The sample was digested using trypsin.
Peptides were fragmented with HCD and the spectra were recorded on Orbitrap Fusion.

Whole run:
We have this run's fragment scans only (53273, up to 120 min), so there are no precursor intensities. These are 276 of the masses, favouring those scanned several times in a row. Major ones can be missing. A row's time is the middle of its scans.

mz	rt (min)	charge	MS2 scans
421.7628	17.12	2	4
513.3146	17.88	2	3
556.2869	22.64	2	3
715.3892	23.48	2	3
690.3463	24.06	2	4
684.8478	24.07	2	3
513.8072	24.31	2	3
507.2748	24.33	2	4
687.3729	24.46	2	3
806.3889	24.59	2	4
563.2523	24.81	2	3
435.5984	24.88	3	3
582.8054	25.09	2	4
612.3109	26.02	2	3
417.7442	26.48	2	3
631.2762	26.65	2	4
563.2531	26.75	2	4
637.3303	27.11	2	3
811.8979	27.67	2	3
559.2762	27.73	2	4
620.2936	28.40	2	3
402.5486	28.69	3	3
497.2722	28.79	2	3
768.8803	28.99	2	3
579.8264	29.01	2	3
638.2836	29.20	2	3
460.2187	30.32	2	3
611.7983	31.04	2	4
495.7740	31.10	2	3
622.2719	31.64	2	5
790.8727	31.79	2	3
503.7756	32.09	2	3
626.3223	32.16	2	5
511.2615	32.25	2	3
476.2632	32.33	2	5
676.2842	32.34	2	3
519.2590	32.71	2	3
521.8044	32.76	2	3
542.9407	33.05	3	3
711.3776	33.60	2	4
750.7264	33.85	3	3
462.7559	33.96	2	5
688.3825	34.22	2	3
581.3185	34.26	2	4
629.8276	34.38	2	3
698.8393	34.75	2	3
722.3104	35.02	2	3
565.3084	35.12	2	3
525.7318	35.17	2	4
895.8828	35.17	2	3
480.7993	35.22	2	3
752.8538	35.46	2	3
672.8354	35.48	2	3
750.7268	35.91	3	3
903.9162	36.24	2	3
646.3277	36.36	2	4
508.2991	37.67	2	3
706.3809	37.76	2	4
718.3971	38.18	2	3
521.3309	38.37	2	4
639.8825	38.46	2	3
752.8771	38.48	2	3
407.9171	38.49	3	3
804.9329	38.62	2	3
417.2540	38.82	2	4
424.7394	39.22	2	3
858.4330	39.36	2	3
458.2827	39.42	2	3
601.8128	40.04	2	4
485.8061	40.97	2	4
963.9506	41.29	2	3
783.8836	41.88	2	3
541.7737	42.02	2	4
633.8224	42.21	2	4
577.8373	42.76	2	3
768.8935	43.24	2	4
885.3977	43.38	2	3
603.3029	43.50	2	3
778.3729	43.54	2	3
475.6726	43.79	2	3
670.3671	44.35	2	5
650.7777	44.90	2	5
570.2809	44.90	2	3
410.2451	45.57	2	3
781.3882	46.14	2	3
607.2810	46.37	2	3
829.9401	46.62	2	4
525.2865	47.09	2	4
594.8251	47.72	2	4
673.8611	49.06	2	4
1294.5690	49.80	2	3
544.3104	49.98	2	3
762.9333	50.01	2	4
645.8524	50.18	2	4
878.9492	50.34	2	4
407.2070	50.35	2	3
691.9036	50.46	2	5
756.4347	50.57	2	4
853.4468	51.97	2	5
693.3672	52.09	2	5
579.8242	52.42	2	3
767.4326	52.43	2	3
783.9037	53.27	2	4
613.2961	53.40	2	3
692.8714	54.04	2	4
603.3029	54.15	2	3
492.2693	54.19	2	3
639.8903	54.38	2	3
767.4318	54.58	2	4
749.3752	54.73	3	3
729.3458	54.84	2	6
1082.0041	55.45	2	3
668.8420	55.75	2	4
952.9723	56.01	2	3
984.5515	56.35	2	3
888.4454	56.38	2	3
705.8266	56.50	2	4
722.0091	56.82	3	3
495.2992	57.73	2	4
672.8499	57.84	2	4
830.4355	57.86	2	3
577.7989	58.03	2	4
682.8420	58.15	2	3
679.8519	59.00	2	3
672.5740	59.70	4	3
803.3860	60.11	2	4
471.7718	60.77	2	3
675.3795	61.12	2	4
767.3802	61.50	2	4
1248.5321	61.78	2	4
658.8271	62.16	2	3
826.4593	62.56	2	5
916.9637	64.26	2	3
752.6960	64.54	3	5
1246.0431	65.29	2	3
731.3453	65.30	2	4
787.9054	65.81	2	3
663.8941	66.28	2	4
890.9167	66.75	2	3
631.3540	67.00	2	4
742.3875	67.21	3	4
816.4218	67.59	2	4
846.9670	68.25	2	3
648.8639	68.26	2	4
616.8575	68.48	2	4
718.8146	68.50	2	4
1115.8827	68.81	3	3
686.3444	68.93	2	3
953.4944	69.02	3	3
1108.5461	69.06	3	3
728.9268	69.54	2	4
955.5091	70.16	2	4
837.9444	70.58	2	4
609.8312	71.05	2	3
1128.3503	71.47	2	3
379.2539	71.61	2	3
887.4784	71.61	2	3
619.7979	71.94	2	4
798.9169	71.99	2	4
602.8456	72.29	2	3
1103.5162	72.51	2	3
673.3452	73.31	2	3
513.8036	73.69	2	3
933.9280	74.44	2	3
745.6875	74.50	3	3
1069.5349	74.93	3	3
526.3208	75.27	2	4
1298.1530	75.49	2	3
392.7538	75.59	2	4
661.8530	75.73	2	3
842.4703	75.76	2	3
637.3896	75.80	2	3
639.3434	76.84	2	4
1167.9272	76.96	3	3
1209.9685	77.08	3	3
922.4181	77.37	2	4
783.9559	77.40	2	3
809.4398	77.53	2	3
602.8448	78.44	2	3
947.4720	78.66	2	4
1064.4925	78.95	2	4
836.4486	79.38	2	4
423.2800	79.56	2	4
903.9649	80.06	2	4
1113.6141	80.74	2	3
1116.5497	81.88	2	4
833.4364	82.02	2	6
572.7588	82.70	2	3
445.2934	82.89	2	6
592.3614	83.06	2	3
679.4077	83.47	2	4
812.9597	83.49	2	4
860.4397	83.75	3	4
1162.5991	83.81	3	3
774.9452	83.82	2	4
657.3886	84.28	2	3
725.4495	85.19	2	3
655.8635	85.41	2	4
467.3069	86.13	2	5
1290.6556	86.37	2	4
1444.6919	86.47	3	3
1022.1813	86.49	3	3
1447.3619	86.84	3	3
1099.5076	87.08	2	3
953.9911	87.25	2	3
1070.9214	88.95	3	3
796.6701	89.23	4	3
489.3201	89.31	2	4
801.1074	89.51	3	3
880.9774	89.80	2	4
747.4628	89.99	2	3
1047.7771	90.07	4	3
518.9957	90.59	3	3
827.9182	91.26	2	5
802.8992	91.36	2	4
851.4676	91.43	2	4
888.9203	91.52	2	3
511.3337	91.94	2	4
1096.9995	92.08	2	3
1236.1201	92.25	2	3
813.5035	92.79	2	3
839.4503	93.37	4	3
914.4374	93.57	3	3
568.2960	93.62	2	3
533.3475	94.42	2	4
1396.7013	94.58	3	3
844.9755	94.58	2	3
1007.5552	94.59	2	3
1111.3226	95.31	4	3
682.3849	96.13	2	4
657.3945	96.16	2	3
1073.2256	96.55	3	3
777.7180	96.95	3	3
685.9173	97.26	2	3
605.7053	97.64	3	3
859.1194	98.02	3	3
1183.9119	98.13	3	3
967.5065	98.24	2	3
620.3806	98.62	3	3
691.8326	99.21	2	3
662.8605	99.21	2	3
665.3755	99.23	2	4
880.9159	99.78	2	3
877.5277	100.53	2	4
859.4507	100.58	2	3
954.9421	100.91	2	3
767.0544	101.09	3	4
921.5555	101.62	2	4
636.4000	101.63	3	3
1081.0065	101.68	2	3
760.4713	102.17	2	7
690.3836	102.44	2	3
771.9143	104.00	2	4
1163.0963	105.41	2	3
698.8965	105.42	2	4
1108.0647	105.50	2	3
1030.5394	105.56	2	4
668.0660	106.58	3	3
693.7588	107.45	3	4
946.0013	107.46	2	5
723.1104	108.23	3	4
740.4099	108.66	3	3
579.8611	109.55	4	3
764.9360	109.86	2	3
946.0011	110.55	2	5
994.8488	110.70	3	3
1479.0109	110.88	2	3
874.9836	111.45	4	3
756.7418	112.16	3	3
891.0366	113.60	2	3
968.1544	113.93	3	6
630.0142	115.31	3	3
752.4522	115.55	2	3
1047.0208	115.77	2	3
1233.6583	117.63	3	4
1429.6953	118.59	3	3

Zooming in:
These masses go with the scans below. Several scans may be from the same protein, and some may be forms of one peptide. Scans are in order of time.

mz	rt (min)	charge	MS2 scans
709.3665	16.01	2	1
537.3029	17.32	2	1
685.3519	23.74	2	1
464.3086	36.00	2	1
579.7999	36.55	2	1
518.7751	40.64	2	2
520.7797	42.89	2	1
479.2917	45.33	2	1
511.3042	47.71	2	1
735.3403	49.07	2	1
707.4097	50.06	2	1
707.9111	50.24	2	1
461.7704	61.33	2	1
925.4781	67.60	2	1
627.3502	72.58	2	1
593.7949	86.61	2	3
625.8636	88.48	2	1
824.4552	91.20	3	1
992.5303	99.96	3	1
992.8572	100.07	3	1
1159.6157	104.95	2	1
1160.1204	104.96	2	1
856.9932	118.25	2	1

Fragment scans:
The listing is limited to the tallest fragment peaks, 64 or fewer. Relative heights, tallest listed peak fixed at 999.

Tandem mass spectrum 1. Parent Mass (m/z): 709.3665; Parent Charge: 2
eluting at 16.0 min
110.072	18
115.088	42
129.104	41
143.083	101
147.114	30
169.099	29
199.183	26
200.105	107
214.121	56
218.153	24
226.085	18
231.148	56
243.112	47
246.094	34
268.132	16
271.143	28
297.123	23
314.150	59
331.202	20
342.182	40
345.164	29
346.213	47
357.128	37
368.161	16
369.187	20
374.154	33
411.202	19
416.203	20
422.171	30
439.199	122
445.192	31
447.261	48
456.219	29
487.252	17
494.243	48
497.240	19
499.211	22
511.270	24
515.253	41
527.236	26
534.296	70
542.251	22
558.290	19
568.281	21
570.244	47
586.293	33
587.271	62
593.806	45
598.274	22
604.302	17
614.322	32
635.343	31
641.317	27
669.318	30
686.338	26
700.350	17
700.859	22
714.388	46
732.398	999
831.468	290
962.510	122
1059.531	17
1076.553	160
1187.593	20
Proposed sequence: AAAQNMVPTSTGAAK
Estimated confidence: very strong
Labelled peaks:
a(2) 115.088
y(1)-H2O 129.104
b(2) 143.083
y(1) 147.114
int(AQ) 200.105
b(3) 214.121
y(2) 218.153
int(QN) 243.112
int(NM) 246.094
int(AAQ) 271.143
int(AQN) 314.150
b(4) 342.182
int(NMV) 345.164
y(4) 346.213
int(QNM) 374.154
b(5)-NH3 439.199
int(AQNM) 445.192
y(5) 447.261
int(PTSTGA) 515.253
y(6) 534.296
b(6)-NH3 570.244
b(6) 587.271
y(12)-H2O++ 593.806
y(7) 635.343
b(7)-NH3 669.318
b(7) 686.338
p-NH3++ 700.859
y(8)-H2O 714.388
y(8) 732.398
y(9) 831.468
y(10) 962.510
y(11)-NH3 1059.531
y(11) 1076.553
y(12)-NH3 1187.593

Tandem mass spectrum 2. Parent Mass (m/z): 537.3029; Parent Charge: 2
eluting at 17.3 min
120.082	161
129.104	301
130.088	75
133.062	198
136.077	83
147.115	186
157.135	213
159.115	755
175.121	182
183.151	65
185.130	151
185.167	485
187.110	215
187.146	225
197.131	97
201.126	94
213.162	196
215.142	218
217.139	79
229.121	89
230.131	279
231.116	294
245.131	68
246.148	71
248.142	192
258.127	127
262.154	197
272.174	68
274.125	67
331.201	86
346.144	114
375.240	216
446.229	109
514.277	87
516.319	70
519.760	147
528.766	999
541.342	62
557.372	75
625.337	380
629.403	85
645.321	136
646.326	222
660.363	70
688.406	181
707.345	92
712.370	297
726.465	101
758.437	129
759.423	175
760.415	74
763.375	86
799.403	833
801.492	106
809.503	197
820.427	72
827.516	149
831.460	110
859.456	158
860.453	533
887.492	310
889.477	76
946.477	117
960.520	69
Proposed sequence: SVEELNAAIK
Estimated confidence: very strong
Labelled peaks:
y(1)-H2O 129.104
y(1)-NH3 130.088
y(1) 147.115
a(2) 159.115
b(2) 187.110
y(5) 516.319
y(6) 629.403
y(7) 758.437
y(8) 887.492
Likely interfering peptide: QFSSSYLSR (2+, m/z 537.77): y(1) 175.121, y(2) 262.154, y(3) 375.240, y(5) 625.337, y(6) 712.370, y(7) 799.403, y(8) 946.477

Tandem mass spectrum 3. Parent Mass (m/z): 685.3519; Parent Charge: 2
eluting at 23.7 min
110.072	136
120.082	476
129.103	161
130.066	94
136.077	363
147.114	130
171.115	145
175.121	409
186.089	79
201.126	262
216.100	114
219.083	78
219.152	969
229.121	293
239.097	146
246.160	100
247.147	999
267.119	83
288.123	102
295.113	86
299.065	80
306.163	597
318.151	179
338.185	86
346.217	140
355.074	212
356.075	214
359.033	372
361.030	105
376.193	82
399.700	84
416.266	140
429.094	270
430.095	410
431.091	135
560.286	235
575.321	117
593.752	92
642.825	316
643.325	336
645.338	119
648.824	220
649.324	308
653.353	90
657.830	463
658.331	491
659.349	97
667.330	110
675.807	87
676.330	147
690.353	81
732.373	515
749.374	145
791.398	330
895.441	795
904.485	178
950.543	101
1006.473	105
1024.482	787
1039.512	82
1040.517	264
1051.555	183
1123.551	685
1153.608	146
Proposed sequence: VFVEYSNDQIR
Estimated confidence: very strong
Labelled peaks:
imm(F) 120.082
imm(Y) 136.077
y(1) 175.121
int(VE-CO) 201.126
a(2) 219.152
int(VE) 229.121
b(2) 247.147
b(3) 346.217
int(FVE) 376.193
y(3) 416.266
y(5) 645.338
y(6) 732.373
y(7) 895.441
y(8)-H2O 1006.473
y(8) 1024.482
y(9) 1123.551

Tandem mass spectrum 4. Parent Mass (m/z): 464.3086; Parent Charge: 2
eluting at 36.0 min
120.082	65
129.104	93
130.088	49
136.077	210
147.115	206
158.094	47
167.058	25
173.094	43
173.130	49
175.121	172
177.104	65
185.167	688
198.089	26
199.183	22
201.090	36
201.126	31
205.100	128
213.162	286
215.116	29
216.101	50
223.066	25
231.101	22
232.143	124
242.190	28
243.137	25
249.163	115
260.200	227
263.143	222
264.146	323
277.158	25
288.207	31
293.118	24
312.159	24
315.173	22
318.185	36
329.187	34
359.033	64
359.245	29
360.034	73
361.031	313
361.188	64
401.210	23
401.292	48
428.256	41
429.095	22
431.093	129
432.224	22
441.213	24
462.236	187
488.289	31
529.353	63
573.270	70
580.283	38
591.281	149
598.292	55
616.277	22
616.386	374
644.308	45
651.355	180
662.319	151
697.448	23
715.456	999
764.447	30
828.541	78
Proposed sequence: VIVSQLIR
Estimated confidence: very strong
Labelled peaks:
y(1)-NH3 158.094
y(1) 175.121
a(2) 185.167
int(SQ-H2O) 198.089
b(2) 213.162
int(SQ) 216.101
y(2) 288.207
int(VSQ) 315.173
int(SQL) 329.187
y(3) 401.292
int(IVSQ) 428.256
y(4) 529.353
y(5) 616.386
y(6)-H2O 697.448
y(6) 715.456
y(7) 828.541

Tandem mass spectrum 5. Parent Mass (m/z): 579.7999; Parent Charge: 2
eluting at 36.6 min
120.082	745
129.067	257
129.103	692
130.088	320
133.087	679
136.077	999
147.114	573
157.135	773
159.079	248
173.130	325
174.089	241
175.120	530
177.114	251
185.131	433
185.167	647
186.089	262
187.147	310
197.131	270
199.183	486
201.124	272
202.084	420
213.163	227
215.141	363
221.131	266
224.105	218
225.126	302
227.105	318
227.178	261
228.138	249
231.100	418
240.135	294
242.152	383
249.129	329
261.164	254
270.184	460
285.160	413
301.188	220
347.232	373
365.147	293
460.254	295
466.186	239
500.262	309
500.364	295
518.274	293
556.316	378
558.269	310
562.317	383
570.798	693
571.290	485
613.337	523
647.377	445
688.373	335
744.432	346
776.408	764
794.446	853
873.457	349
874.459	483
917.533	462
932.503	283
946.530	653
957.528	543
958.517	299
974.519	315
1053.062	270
Proposed sequence: NSYFNSVSIK
Estimated confidence: very strong
Labelled peaks:
imm(F) 120.082
y(1)-H2O 129.103
y(1)-NH3 130.088
imm(Y) 136.077
y(1) 147.114
a(2) 174.089
b(2) 202.084
y(3) 347.232
b(3) 365.147
p-H2O++ 570.798
p-NH3++ 571.290
y(6) 647.377
y(7) 794.446

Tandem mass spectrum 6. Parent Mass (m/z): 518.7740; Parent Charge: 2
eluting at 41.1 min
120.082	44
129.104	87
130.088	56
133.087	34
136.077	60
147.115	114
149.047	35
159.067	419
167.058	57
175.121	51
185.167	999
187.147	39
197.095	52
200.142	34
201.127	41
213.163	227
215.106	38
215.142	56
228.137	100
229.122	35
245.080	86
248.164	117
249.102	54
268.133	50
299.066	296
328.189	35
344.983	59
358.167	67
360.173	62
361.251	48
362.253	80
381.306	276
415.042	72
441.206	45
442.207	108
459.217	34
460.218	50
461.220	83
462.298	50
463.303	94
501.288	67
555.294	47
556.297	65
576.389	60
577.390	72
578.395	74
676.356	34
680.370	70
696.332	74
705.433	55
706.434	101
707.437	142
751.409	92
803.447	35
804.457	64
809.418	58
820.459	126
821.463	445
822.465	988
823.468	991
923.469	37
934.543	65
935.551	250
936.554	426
Proposed sequence: LNITEFDGK
Estimated confidence: strong
Labelled peaks:
imm(F) 120.082
y(1)-H2O 129.104
y(1)-NH3 130.088
y(1) 147.115
a(2) 200.142
b(2) 228.137
y(6) 696.332
y(7) 809.418

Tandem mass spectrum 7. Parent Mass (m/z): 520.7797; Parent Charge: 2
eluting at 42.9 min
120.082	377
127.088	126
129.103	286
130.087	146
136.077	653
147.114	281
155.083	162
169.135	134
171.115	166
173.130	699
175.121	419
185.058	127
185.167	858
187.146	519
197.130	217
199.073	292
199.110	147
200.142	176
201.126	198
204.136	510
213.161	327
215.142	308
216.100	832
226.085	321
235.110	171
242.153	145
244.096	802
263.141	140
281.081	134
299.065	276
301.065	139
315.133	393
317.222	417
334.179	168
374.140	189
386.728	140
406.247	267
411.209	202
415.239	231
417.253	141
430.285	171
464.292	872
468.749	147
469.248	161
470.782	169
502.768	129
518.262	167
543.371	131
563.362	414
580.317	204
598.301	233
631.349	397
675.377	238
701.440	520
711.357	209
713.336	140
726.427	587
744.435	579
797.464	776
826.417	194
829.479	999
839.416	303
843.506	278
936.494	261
Proposed sequence: NEAYVFLGK
Estimated confidence: very strong
Labelled peaks:
imm(F) 120.082
y(1)-H2O 129.103
y(1)-NH3 130.087
imm(Y) 136.077
y(1) 147.114
y(2) 204.136
a(2) 216.100
b(2)-H2O 226.085
b(2) 244.096
b(3) 315.133
y(3) 317.222
int(AYV) 334.179
int(VFLG) 417.253
y(4) 464.292
y(5) 563.362
y(6) 726.427
y(7) 797.464

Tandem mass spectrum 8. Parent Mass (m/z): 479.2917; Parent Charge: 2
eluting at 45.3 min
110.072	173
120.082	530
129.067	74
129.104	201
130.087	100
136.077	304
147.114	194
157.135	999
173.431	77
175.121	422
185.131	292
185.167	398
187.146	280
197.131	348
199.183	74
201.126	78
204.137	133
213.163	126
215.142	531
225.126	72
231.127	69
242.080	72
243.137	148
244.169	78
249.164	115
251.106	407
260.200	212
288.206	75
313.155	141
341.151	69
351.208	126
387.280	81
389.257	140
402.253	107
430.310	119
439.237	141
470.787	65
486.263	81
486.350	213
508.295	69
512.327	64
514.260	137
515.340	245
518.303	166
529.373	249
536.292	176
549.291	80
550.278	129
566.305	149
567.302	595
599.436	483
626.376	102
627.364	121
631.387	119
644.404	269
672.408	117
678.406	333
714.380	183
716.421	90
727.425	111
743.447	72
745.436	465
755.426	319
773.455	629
Proposed sequence: ALEDVGLLK
Estimated confidence: very strong
Labelled peaks:
y(1)-H2O 129.104
y(1)-NH3 130.087
y(1) 147.114
a(2) 157.135
b(2) 185.131
y(2) 260.200
y(4) 430.310
y(5) 529.373
y(6) 644.404
y(7) 773.455

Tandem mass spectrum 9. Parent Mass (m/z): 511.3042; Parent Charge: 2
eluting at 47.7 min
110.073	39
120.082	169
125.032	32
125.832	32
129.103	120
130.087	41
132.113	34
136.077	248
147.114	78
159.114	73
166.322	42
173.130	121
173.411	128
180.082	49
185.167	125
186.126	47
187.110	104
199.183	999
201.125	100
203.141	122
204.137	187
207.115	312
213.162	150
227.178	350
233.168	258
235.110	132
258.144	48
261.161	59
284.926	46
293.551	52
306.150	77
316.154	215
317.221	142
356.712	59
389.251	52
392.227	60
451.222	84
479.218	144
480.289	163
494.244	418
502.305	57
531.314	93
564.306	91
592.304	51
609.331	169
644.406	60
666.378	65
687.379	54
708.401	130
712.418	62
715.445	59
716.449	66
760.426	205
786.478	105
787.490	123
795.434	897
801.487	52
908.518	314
Proposed sequence: ILSVEYLGK
Estimated confidence: very strong
Labelled peaks:
y(1)-H2O 129.103
y(1)-NH3 130.087
imm(Y) 136.077
y(1) 147.114
int(LS-CO) 173.130
y(2)-H2O 186.126
y(2)-NH3 187.110
a(2) 199.183
int(LS) 201.125
y(2) 204.137
b(2) 227.178
int(SVE) 316.154
y(3) 317.221
int(SVEY) 479.218
y(4) 480.289
p-H2O++ 502.305
y(5)-NH3 592.304
y(5) 609.331
b(6)-H2O 687.379
y(6) 708.401
y(7) 795.434
y(8) 908.518
Likely interfering peptide: AYAALAALEK (2+, m/z 510.80): b(2) 235.110, b(3) 306.150, y(6) 644.406, y(7) 715.445, y(8) 786.478

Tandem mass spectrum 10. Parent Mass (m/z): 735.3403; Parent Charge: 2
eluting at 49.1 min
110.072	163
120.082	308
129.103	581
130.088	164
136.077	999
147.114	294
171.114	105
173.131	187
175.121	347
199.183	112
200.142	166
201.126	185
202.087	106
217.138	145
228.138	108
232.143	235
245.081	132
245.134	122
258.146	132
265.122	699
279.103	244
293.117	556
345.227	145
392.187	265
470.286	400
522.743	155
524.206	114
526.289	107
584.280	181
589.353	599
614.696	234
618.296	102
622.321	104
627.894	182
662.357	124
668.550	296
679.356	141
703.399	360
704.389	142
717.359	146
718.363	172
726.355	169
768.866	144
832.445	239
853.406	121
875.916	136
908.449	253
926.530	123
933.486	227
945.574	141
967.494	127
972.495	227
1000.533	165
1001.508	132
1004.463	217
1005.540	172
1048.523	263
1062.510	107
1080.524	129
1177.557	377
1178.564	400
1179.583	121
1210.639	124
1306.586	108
Proposed sequence: YEEDTENPFLGR
Estimated confidence: very strong
Labelled peaks:
imm(F) 120.082
imm(Y) 136.077
y(1) 175.121
y(2) 232.143
a(2) 265.122
b(2) 293.117
y(3) 345.227
y(5) 589.353
y(6) 703.399
y(7) 832.445
y(8) 933.486
y(9) 1048.523
y(10) 1177.557
y(10) isotope 1178.564
y(11) 1306.586

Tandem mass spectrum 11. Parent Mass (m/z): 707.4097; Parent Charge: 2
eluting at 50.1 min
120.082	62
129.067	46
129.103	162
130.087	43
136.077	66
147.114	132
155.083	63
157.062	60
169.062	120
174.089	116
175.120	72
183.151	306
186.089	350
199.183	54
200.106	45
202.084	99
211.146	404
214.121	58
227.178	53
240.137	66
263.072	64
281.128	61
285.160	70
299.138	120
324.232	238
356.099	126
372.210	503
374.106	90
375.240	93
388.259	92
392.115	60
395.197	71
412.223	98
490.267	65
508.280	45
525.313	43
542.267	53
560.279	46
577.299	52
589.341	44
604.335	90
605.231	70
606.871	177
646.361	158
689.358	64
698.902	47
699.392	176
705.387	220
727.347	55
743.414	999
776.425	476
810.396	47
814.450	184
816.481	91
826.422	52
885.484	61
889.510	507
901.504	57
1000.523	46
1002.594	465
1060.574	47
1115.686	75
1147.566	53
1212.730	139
Proposed sequence: NSPIILATSEGAIK
Estimated confidence: very strong
Labelled peaks:
y(1)-H2O 129.103
y(1)-NH3 130.087
y(1) 147.114
a(2) 174.089
b(2) 202.084
b(3)-H2O 281.128
b(3) 299.138
int(PII) 324.232
y(4) 388.259
b(4)-NH3 395.197
b(4) 412.223
b(5)-NH3 508.280
b(5) 525.313
y(6) 604.335
y(12)++ 606.871
p-NH3++ 698.902
y(7) 705.387
y(8) 776.425
y(9) 889.510
y(10) 1002.594
y(11) 1115.686
y(12) 1212.730

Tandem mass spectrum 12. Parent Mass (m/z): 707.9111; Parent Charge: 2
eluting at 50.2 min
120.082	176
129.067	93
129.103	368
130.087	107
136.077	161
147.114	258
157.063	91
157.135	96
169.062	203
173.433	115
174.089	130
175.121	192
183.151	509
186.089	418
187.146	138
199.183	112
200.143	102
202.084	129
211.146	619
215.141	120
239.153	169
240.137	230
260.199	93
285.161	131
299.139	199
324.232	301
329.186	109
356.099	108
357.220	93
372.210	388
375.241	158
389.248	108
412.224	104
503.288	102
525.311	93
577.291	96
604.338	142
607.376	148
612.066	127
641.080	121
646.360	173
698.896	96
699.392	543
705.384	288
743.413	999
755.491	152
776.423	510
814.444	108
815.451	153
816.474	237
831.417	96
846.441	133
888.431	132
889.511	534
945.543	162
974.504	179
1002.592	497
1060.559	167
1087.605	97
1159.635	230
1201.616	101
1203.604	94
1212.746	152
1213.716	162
Proposed sequence: NSPIILATSEGAIK isolated at M+1
Estimated confidence: very strong
Labelled peaks:
y(1)-H2O 129.103
y(1)-NH3 130.087
y(1) 147.114
a(2) 174.089
b(2) 202.084
y(2) 260.199
b(3) 299.139
int(PII) 324.232
b(4) 412.224
b(5) 525.311
y(6) 604.338
p-NH3++ 698.896
p-NH3++ isotope 699.392
y(7) 705.384
y(8) 776.423
y(9) 889.511
y(10) 1002.592
y(12) 1212.746

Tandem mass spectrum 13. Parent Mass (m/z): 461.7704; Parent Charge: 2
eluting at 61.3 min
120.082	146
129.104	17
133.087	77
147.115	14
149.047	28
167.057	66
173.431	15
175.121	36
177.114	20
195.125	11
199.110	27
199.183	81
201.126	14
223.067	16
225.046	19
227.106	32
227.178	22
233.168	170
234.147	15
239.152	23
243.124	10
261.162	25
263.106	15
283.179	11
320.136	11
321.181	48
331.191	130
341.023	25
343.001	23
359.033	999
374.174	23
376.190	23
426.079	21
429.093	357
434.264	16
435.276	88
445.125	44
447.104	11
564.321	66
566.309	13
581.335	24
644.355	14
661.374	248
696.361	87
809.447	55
Proposed sequence: ILDFLSSK
Estimated confidence: very strong
Labelled peaks:
imm(F) 120.082
y(1)-H2O 129.104
y(1) 147.115
a(2) 199.183
b(2) 227.178
y(2) 234.147
y(3) 321.181
y(4) 434.264
y(5) 581.335
y(6) 696.361
y(7) 809.447

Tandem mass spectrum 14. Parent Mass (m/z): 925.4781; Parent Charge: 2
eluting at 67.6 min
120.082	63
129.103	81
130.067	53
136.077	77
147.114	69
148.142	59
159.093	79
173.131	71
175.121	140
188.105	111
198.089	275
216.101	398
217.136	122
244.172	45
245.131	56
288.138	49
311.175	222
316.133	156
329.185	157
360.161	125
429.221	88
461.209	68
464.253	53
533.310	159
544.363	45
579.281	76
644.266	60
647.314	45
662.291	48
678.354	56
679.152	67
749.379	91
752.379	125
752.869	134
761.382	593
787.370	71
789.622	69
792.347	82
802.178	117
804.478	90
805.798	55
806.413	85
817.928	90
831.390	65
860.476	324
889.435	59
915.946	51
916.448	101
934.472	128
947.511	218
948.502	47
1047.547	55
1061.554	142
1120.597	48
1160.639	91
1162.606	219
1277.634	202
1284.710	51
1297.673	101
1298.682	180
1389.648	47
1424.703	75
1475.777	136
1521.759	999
Proposed sequence: NTIPFDTNSPMVTSGIR
Estimated confidence: strong
Labelled peaks:
imm(F) 120.082
y(1) 175.121
a(2) 188.105
b(2)-H2O 198.089
b(2) 216.101
int(PF-CO) 217.136
int(PF) 245.131
b(3)-H2O 311.175
b(3) 329.185
int(PFD) 360.161
int(PMVT) 429.221
int(PFDT) 461.209
y(5) 533.310
int(PFDTNS) 662.291
y(14)-H2O++ 752.379
y(14)-NH3++ 752.869
y(14)++ 761.382
y(15)++ 817.928
y(8) 860.476
y(9) 947.511
y(10) 1061.554
y(11) 1162.606
y(12) 1277.634
y(13) 1424.703
y(14) 1521.759

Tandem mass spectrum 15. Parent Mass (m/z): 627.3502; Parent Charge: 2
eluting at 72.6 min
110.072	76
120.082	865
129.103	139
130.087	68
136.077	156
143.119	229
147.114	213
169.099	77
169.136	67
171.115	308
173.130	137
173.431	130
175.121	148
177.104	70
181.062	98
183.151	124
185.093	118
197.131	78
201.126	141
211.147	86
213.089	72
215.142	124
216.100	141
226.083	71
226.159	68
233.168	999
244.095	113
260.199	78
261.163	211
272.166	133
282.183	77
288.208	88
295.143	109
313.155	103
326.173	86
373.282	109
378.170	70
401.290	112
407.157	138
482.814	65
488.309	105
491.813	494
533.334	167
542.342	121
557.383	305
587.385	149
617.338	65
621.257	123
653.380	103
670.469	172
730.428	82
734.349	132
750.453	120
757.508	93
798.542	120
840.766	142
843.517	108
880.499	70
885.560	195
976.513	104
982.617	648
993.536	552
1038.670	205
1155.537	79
Proposed sequence: FINEYVDIIK
Estimated confidence: very strong
Labelled peaks:
imm(F) 120.082
y(1)-H2O 129.103
y(1)-NH3 130.087
imm(Y) 136.077
y(1) 147.114
a(2) 233.168
y(2) 260.199
b(2) 261.163
y(3) 373.282
int(YVD) 378.170
y(4) 488.309
y(5) 587.385
y(6) 750.453
y(8)-NH3 976.513
y(8) 993.536

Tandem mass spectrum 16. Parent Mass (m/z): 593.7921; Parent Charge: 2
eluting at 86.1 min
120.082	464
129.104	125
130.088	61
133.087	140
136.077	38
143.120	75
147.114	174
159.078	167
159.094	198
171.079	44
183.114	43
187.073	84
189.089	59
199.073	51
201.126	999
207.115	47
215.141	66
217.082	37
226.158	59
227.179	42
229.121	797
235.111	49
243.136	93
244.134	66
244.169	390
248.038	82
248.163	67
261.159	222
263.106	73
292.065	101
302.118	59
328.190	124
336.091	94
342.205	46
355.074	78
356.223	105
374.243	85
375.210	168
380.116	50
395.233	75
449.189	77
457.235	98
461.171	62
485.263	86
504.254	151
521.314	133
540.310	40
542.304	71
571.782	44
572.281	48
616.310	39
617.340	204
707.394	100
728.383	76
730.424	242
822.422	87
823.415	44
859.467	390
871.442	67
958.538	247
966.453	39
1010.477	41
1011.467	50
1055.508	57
Proposed sequence: ESFDWFLNK isolated at M+1
Estimated confidence: very strong
Labelled peaks:
imm(F) 120.082
y(1)-H2O 129.104
y(1)-NH3 130.088
y(1) 147.114
imm(W) 159.094
a(2) 189.089
b(2)-H2O 199.073
b(2) 217.082
y(2)-NH3 244.134
y(2) 261.159
y(3) 374.243
int(FDW) 449.189
b(4)-H2O 461.171
y(4) 521.314
y(5) 707.394
y(6) 822.422

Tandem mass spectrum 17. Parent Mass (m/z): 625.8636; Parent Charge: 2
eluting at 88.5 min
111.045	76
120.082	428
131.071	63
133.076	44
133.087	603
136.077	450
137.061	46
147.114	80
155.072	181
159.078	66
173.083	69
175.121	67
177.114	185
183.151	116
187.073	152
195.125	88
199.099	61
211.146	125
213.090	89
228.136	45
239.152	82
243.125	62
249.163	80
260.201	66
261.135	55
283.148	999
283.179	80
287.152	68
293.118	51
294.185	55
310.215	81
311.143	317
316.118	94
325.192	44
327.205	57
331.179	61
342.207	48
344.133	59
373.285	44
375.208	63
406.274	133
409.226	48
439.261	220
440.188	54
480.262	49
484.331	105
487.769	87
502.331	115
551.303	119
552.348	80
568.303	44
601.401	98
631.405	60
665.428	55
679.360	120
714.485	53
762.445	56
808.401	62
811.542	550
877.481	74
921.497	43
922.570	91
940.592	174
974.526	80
Proposed sequence: FYEPIVEILK
Estimated confidence: very strong
Labelled peaks:
imm(F) 120.082
imm(Y) 136.077
y(1) 147.114
int(PI-CO) 183.151
int(PI) 211.146
y(2) 260.201
a(2) 283.148
int(YE) 293.118
int(PIV) 310.215
b(2) 311.143
int(IVE) 342.207
y(3) 373.285
y(7)++ 406.274
int(EPIV) 439.261
b(3) 440.188
y(4) 502.331
int(PIVEI) 552.348
y(5) 601.401
int(PIVEIL) 665.428
y(6) 714.485
y(7) 811.542
y(8)-H2O 922.570
y(8) 940.592

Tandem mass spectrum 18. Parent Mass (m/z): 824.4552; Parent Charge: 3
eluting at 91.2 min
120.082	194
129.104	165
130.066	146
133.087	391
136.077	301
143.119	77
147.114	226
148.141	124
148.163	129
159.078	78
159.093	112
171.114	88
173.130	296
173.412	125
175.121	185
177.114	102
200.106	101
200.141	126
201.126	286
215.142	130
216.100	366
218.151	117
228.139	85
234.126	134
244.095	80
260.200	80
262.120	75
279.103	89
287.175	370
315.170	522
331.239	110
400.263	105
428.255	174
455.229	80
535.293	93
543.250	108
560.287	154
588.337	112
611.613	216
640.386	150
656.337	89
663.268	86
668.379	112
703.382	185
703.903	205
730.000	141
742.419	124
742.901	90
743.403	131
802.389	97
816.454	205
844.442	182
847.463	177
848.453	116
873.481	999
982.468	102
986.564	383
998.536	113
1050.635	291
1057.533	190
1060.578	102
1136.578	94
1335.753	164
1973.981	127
Proposed sequence: TGGVITGGVQQASTNLIGLDEQIAK isolated at M+1
Estimated confidence: very strong
Labelled peaks:
y(1)-H2O 129.104
y(1) 147.114
b(2) 159.078
y(2)-H2O 200.141
y(2)-NH3 201.126
b(3) 216.100
y(2) 218.151
a(4) 287.175
b(4) 315.170
y(3) 331.239
a(5) 400.263
b(5) 428.255
y(5) 588.337
b(9) 742.419
y(7) 816.454
y(8) 873.481
y(9) 986.564
b(11) 998.536

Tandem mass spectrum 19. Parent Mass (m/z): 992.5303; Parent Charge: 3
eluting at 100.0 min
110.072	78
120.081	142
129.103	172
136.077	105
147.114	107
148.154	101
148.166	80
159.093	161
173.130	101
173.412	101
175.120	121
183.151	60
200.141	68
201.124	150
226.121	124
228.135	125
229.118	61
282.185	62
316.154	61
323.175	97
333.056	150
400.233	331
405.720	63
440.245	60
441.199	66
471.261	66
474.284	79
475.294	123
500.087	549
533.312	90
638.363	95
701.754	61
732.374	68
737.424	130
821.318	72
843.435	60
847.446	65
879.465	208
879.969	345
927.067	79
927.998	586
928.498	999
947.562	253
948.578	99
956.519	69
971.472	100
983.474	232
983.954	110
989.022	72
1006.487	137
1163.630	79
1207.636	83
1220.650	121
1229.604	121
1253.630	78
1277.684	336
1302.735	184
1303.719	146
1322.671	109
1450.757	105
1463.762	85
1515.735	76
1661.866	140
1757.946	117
Proposed sequence: LKNDLSVSGINLEEWGGDTPIVYGSALK
Estimated confidence: strong
Labelled peaks:
y(1)-H2O 129.103
imm(Y) 136.077
y(1) 147.114
imm(W) 159.093
y(4)-NH3++ 201.124
int(DLS) 316.154
b(4) 471.261
y(9)++ 474.284
y(5) 475.294
y(6) 638.363
y(14)++ 732.374
y(7) 737.424
y(9) 947.562
b(19)-NH3++ 1006.487
y(11) 1163.630
y(12) 1220.650
y(13) 1277.684
y(14) 1463.762

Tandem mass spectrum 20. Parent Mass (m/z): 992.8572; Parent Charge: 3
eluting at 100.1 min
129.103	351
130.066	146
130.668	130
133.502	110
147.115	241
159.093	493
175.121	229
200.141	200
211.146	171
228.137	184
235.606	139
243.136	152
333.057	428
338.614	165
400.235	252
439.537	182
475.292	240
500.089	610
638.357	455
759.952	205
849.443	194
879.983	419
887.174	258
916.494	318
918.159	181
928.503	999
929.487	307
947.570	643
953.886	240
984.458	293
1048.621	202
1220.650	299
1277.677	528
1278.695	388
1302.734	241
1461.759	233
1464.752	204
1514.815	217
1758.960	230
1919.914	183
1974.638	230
Proposed sequence: LKN[Deamidated]DLSVSGINLEEWGGDTPIVYGSALK
Estimated confidence: weak
Competing matches: LKNDLSVSGIN[Deamidated]LEEWGGDTPIVYGSALK (weak); LKNDLSVSGINLEEWGGDTPIVYGSALK isolated at M+1 (very weak)
Deamidation and a 13C precursor both add about 1 Da.
Labelled peaks, taking the likeliest candidate:
y(1)-H2O 129.103
y(1) 147.115
imm(W) 159.093
y(5) 475.292
y(6) 638.357
y(9) 947.570
y(10) 1048.621
y(12) 1220.650
y(13) 1277.677

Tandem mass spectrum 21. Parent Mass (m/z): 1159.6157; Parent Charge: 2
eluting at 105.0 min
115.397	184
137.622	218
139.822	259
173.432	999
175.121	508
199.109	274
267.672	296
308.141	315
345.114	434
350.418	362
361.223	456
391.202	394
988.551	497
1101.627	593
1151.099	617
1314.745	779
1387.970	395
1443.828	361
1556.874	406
Proposed sequence: TPGYSGAQLENVINEASLLSVR
Estimated confidence: strong
Labelled peaks:
y(1) 175.121
b(2) 199.109
y(3) 361.223
y(9) 988.551
y(10) 1101.627
p-NH3++ 1151.099
y(12) 1314.745
y(14) 1556.874

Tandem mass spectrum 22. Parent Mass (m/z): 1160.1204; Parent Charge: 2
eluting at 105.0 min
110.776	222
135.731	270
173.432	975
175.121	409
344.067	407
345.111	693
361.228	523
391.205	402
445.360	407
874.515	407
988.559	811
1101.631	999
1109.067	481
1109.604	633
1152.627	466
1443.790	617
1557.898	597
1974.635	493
Proposed sequence: TPGYSGAQLENVINEASLLSVR isolated at M+1
Estimated confidence: strong
Labelled peaks:
y(1) 175.121
y(3) 361.228
y(8) 874.515
y(9) 988.559
y(10) 1101.631
y(21)++ 1109.067
y(13) 1443.790

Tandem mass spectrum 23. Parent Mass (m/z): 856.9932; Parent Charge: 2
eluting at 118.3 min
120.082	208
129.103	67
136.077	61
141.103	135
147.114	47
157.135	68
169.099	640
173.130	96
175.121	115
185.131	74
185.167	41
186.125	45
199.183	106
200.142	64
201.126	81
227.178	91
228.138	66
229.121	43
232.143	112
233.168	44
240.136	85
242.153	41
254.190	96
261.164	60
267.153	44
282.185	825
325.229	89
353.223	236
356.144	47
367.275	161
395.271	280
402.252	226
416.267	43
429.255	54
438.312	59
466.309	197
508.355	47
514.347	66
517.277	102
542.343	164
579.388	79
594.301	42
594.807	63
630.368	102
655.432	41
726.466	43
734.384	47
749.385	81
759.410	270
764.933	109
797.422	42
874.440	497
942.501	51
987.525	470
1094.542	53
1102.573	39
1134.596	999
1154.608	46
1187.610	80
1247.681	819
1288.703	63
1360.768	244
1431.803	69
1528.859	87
Proposed sequence: LAPAIIFIDELDAVGR
Estimated confidence: very strong
Labelled peaks:
imm(F) 120.082
int(AP-CO) 141.103
a(2) 157.135
int(AP) 169.099
y(1) 175.121
b(2) 185.131
int(II-CO) 199.183
int(ID-CO) 201.126
int(II) 227.178
int(AVG) 228.138
int(ID) 229.121
y(2) 232.143
int(IF-CO) 233.168
int(APA) 240.136
a(3) 254.190
int(IF) 261.164
b(3) 282.185
a(4) 325.229
b(4) 353.223
int(PAII) 395.271
y(4) 402.252
a(5) 438.312
b(5) 466.309
y(5) 517.277
int(PAIIF) 542.343
y(6) 630.368
b(7) 726.466
y(7) 759.410
y(14)++ 764.933
y(8) 874.440
y(9) 987.525
y(10) 1134.596
y(11) 1247.681
y(12) 1360.768
y(13) 1431.803
y(14) 1528.859

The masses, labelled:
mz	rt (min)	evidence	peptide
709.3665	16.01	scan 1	AAAQNMVPTSTGAAK
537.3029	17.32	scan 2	SVEELNAAIK
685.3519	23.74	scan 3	VFVEYSNDQIR
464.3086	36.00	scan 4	VIVSQLIR
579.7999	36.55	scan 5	NSYFNSVSIK
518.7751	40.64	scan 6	LNITEFDGK
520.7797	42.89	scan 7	NEAYVFLGK
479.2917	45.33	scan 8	ALEDVGLLK
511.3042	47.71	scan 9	ILSVEYLGK
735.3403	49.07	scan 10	YEEDTENPFLGR
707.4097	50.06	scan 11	NSPIILATSEGAIK
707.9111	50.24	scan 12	NSPIILATSEGAIK isolated at M+1
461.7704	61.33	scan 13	ILDFLSSK
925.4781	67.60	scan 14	NTIPFDTNSPMVTSGIR
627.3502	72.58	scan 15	FINEYVDIIK
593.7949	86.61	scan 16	ESFDWFLNK isolated at M+1
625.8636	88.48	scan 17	FYEPIVEILK
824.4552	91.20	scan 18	TGGVITGGVQQASTNLIGLDEQIAK isolated at M+1
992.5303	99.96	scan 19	LKNDLSVSGINLEEWGGDTPIVYGSALK
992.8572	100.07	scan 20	LKN[Deamidated]DLSVSGINLEEWGGDTPIVYGSALK (uncertain)
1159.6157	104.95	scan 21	TPGYSGAQLENVINEASLLSVR
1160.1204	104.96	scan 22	TPGYSGAQLENVINEASLLSVR isolated at M+1
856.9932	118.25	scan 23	LAPAIIFIDELDAVGR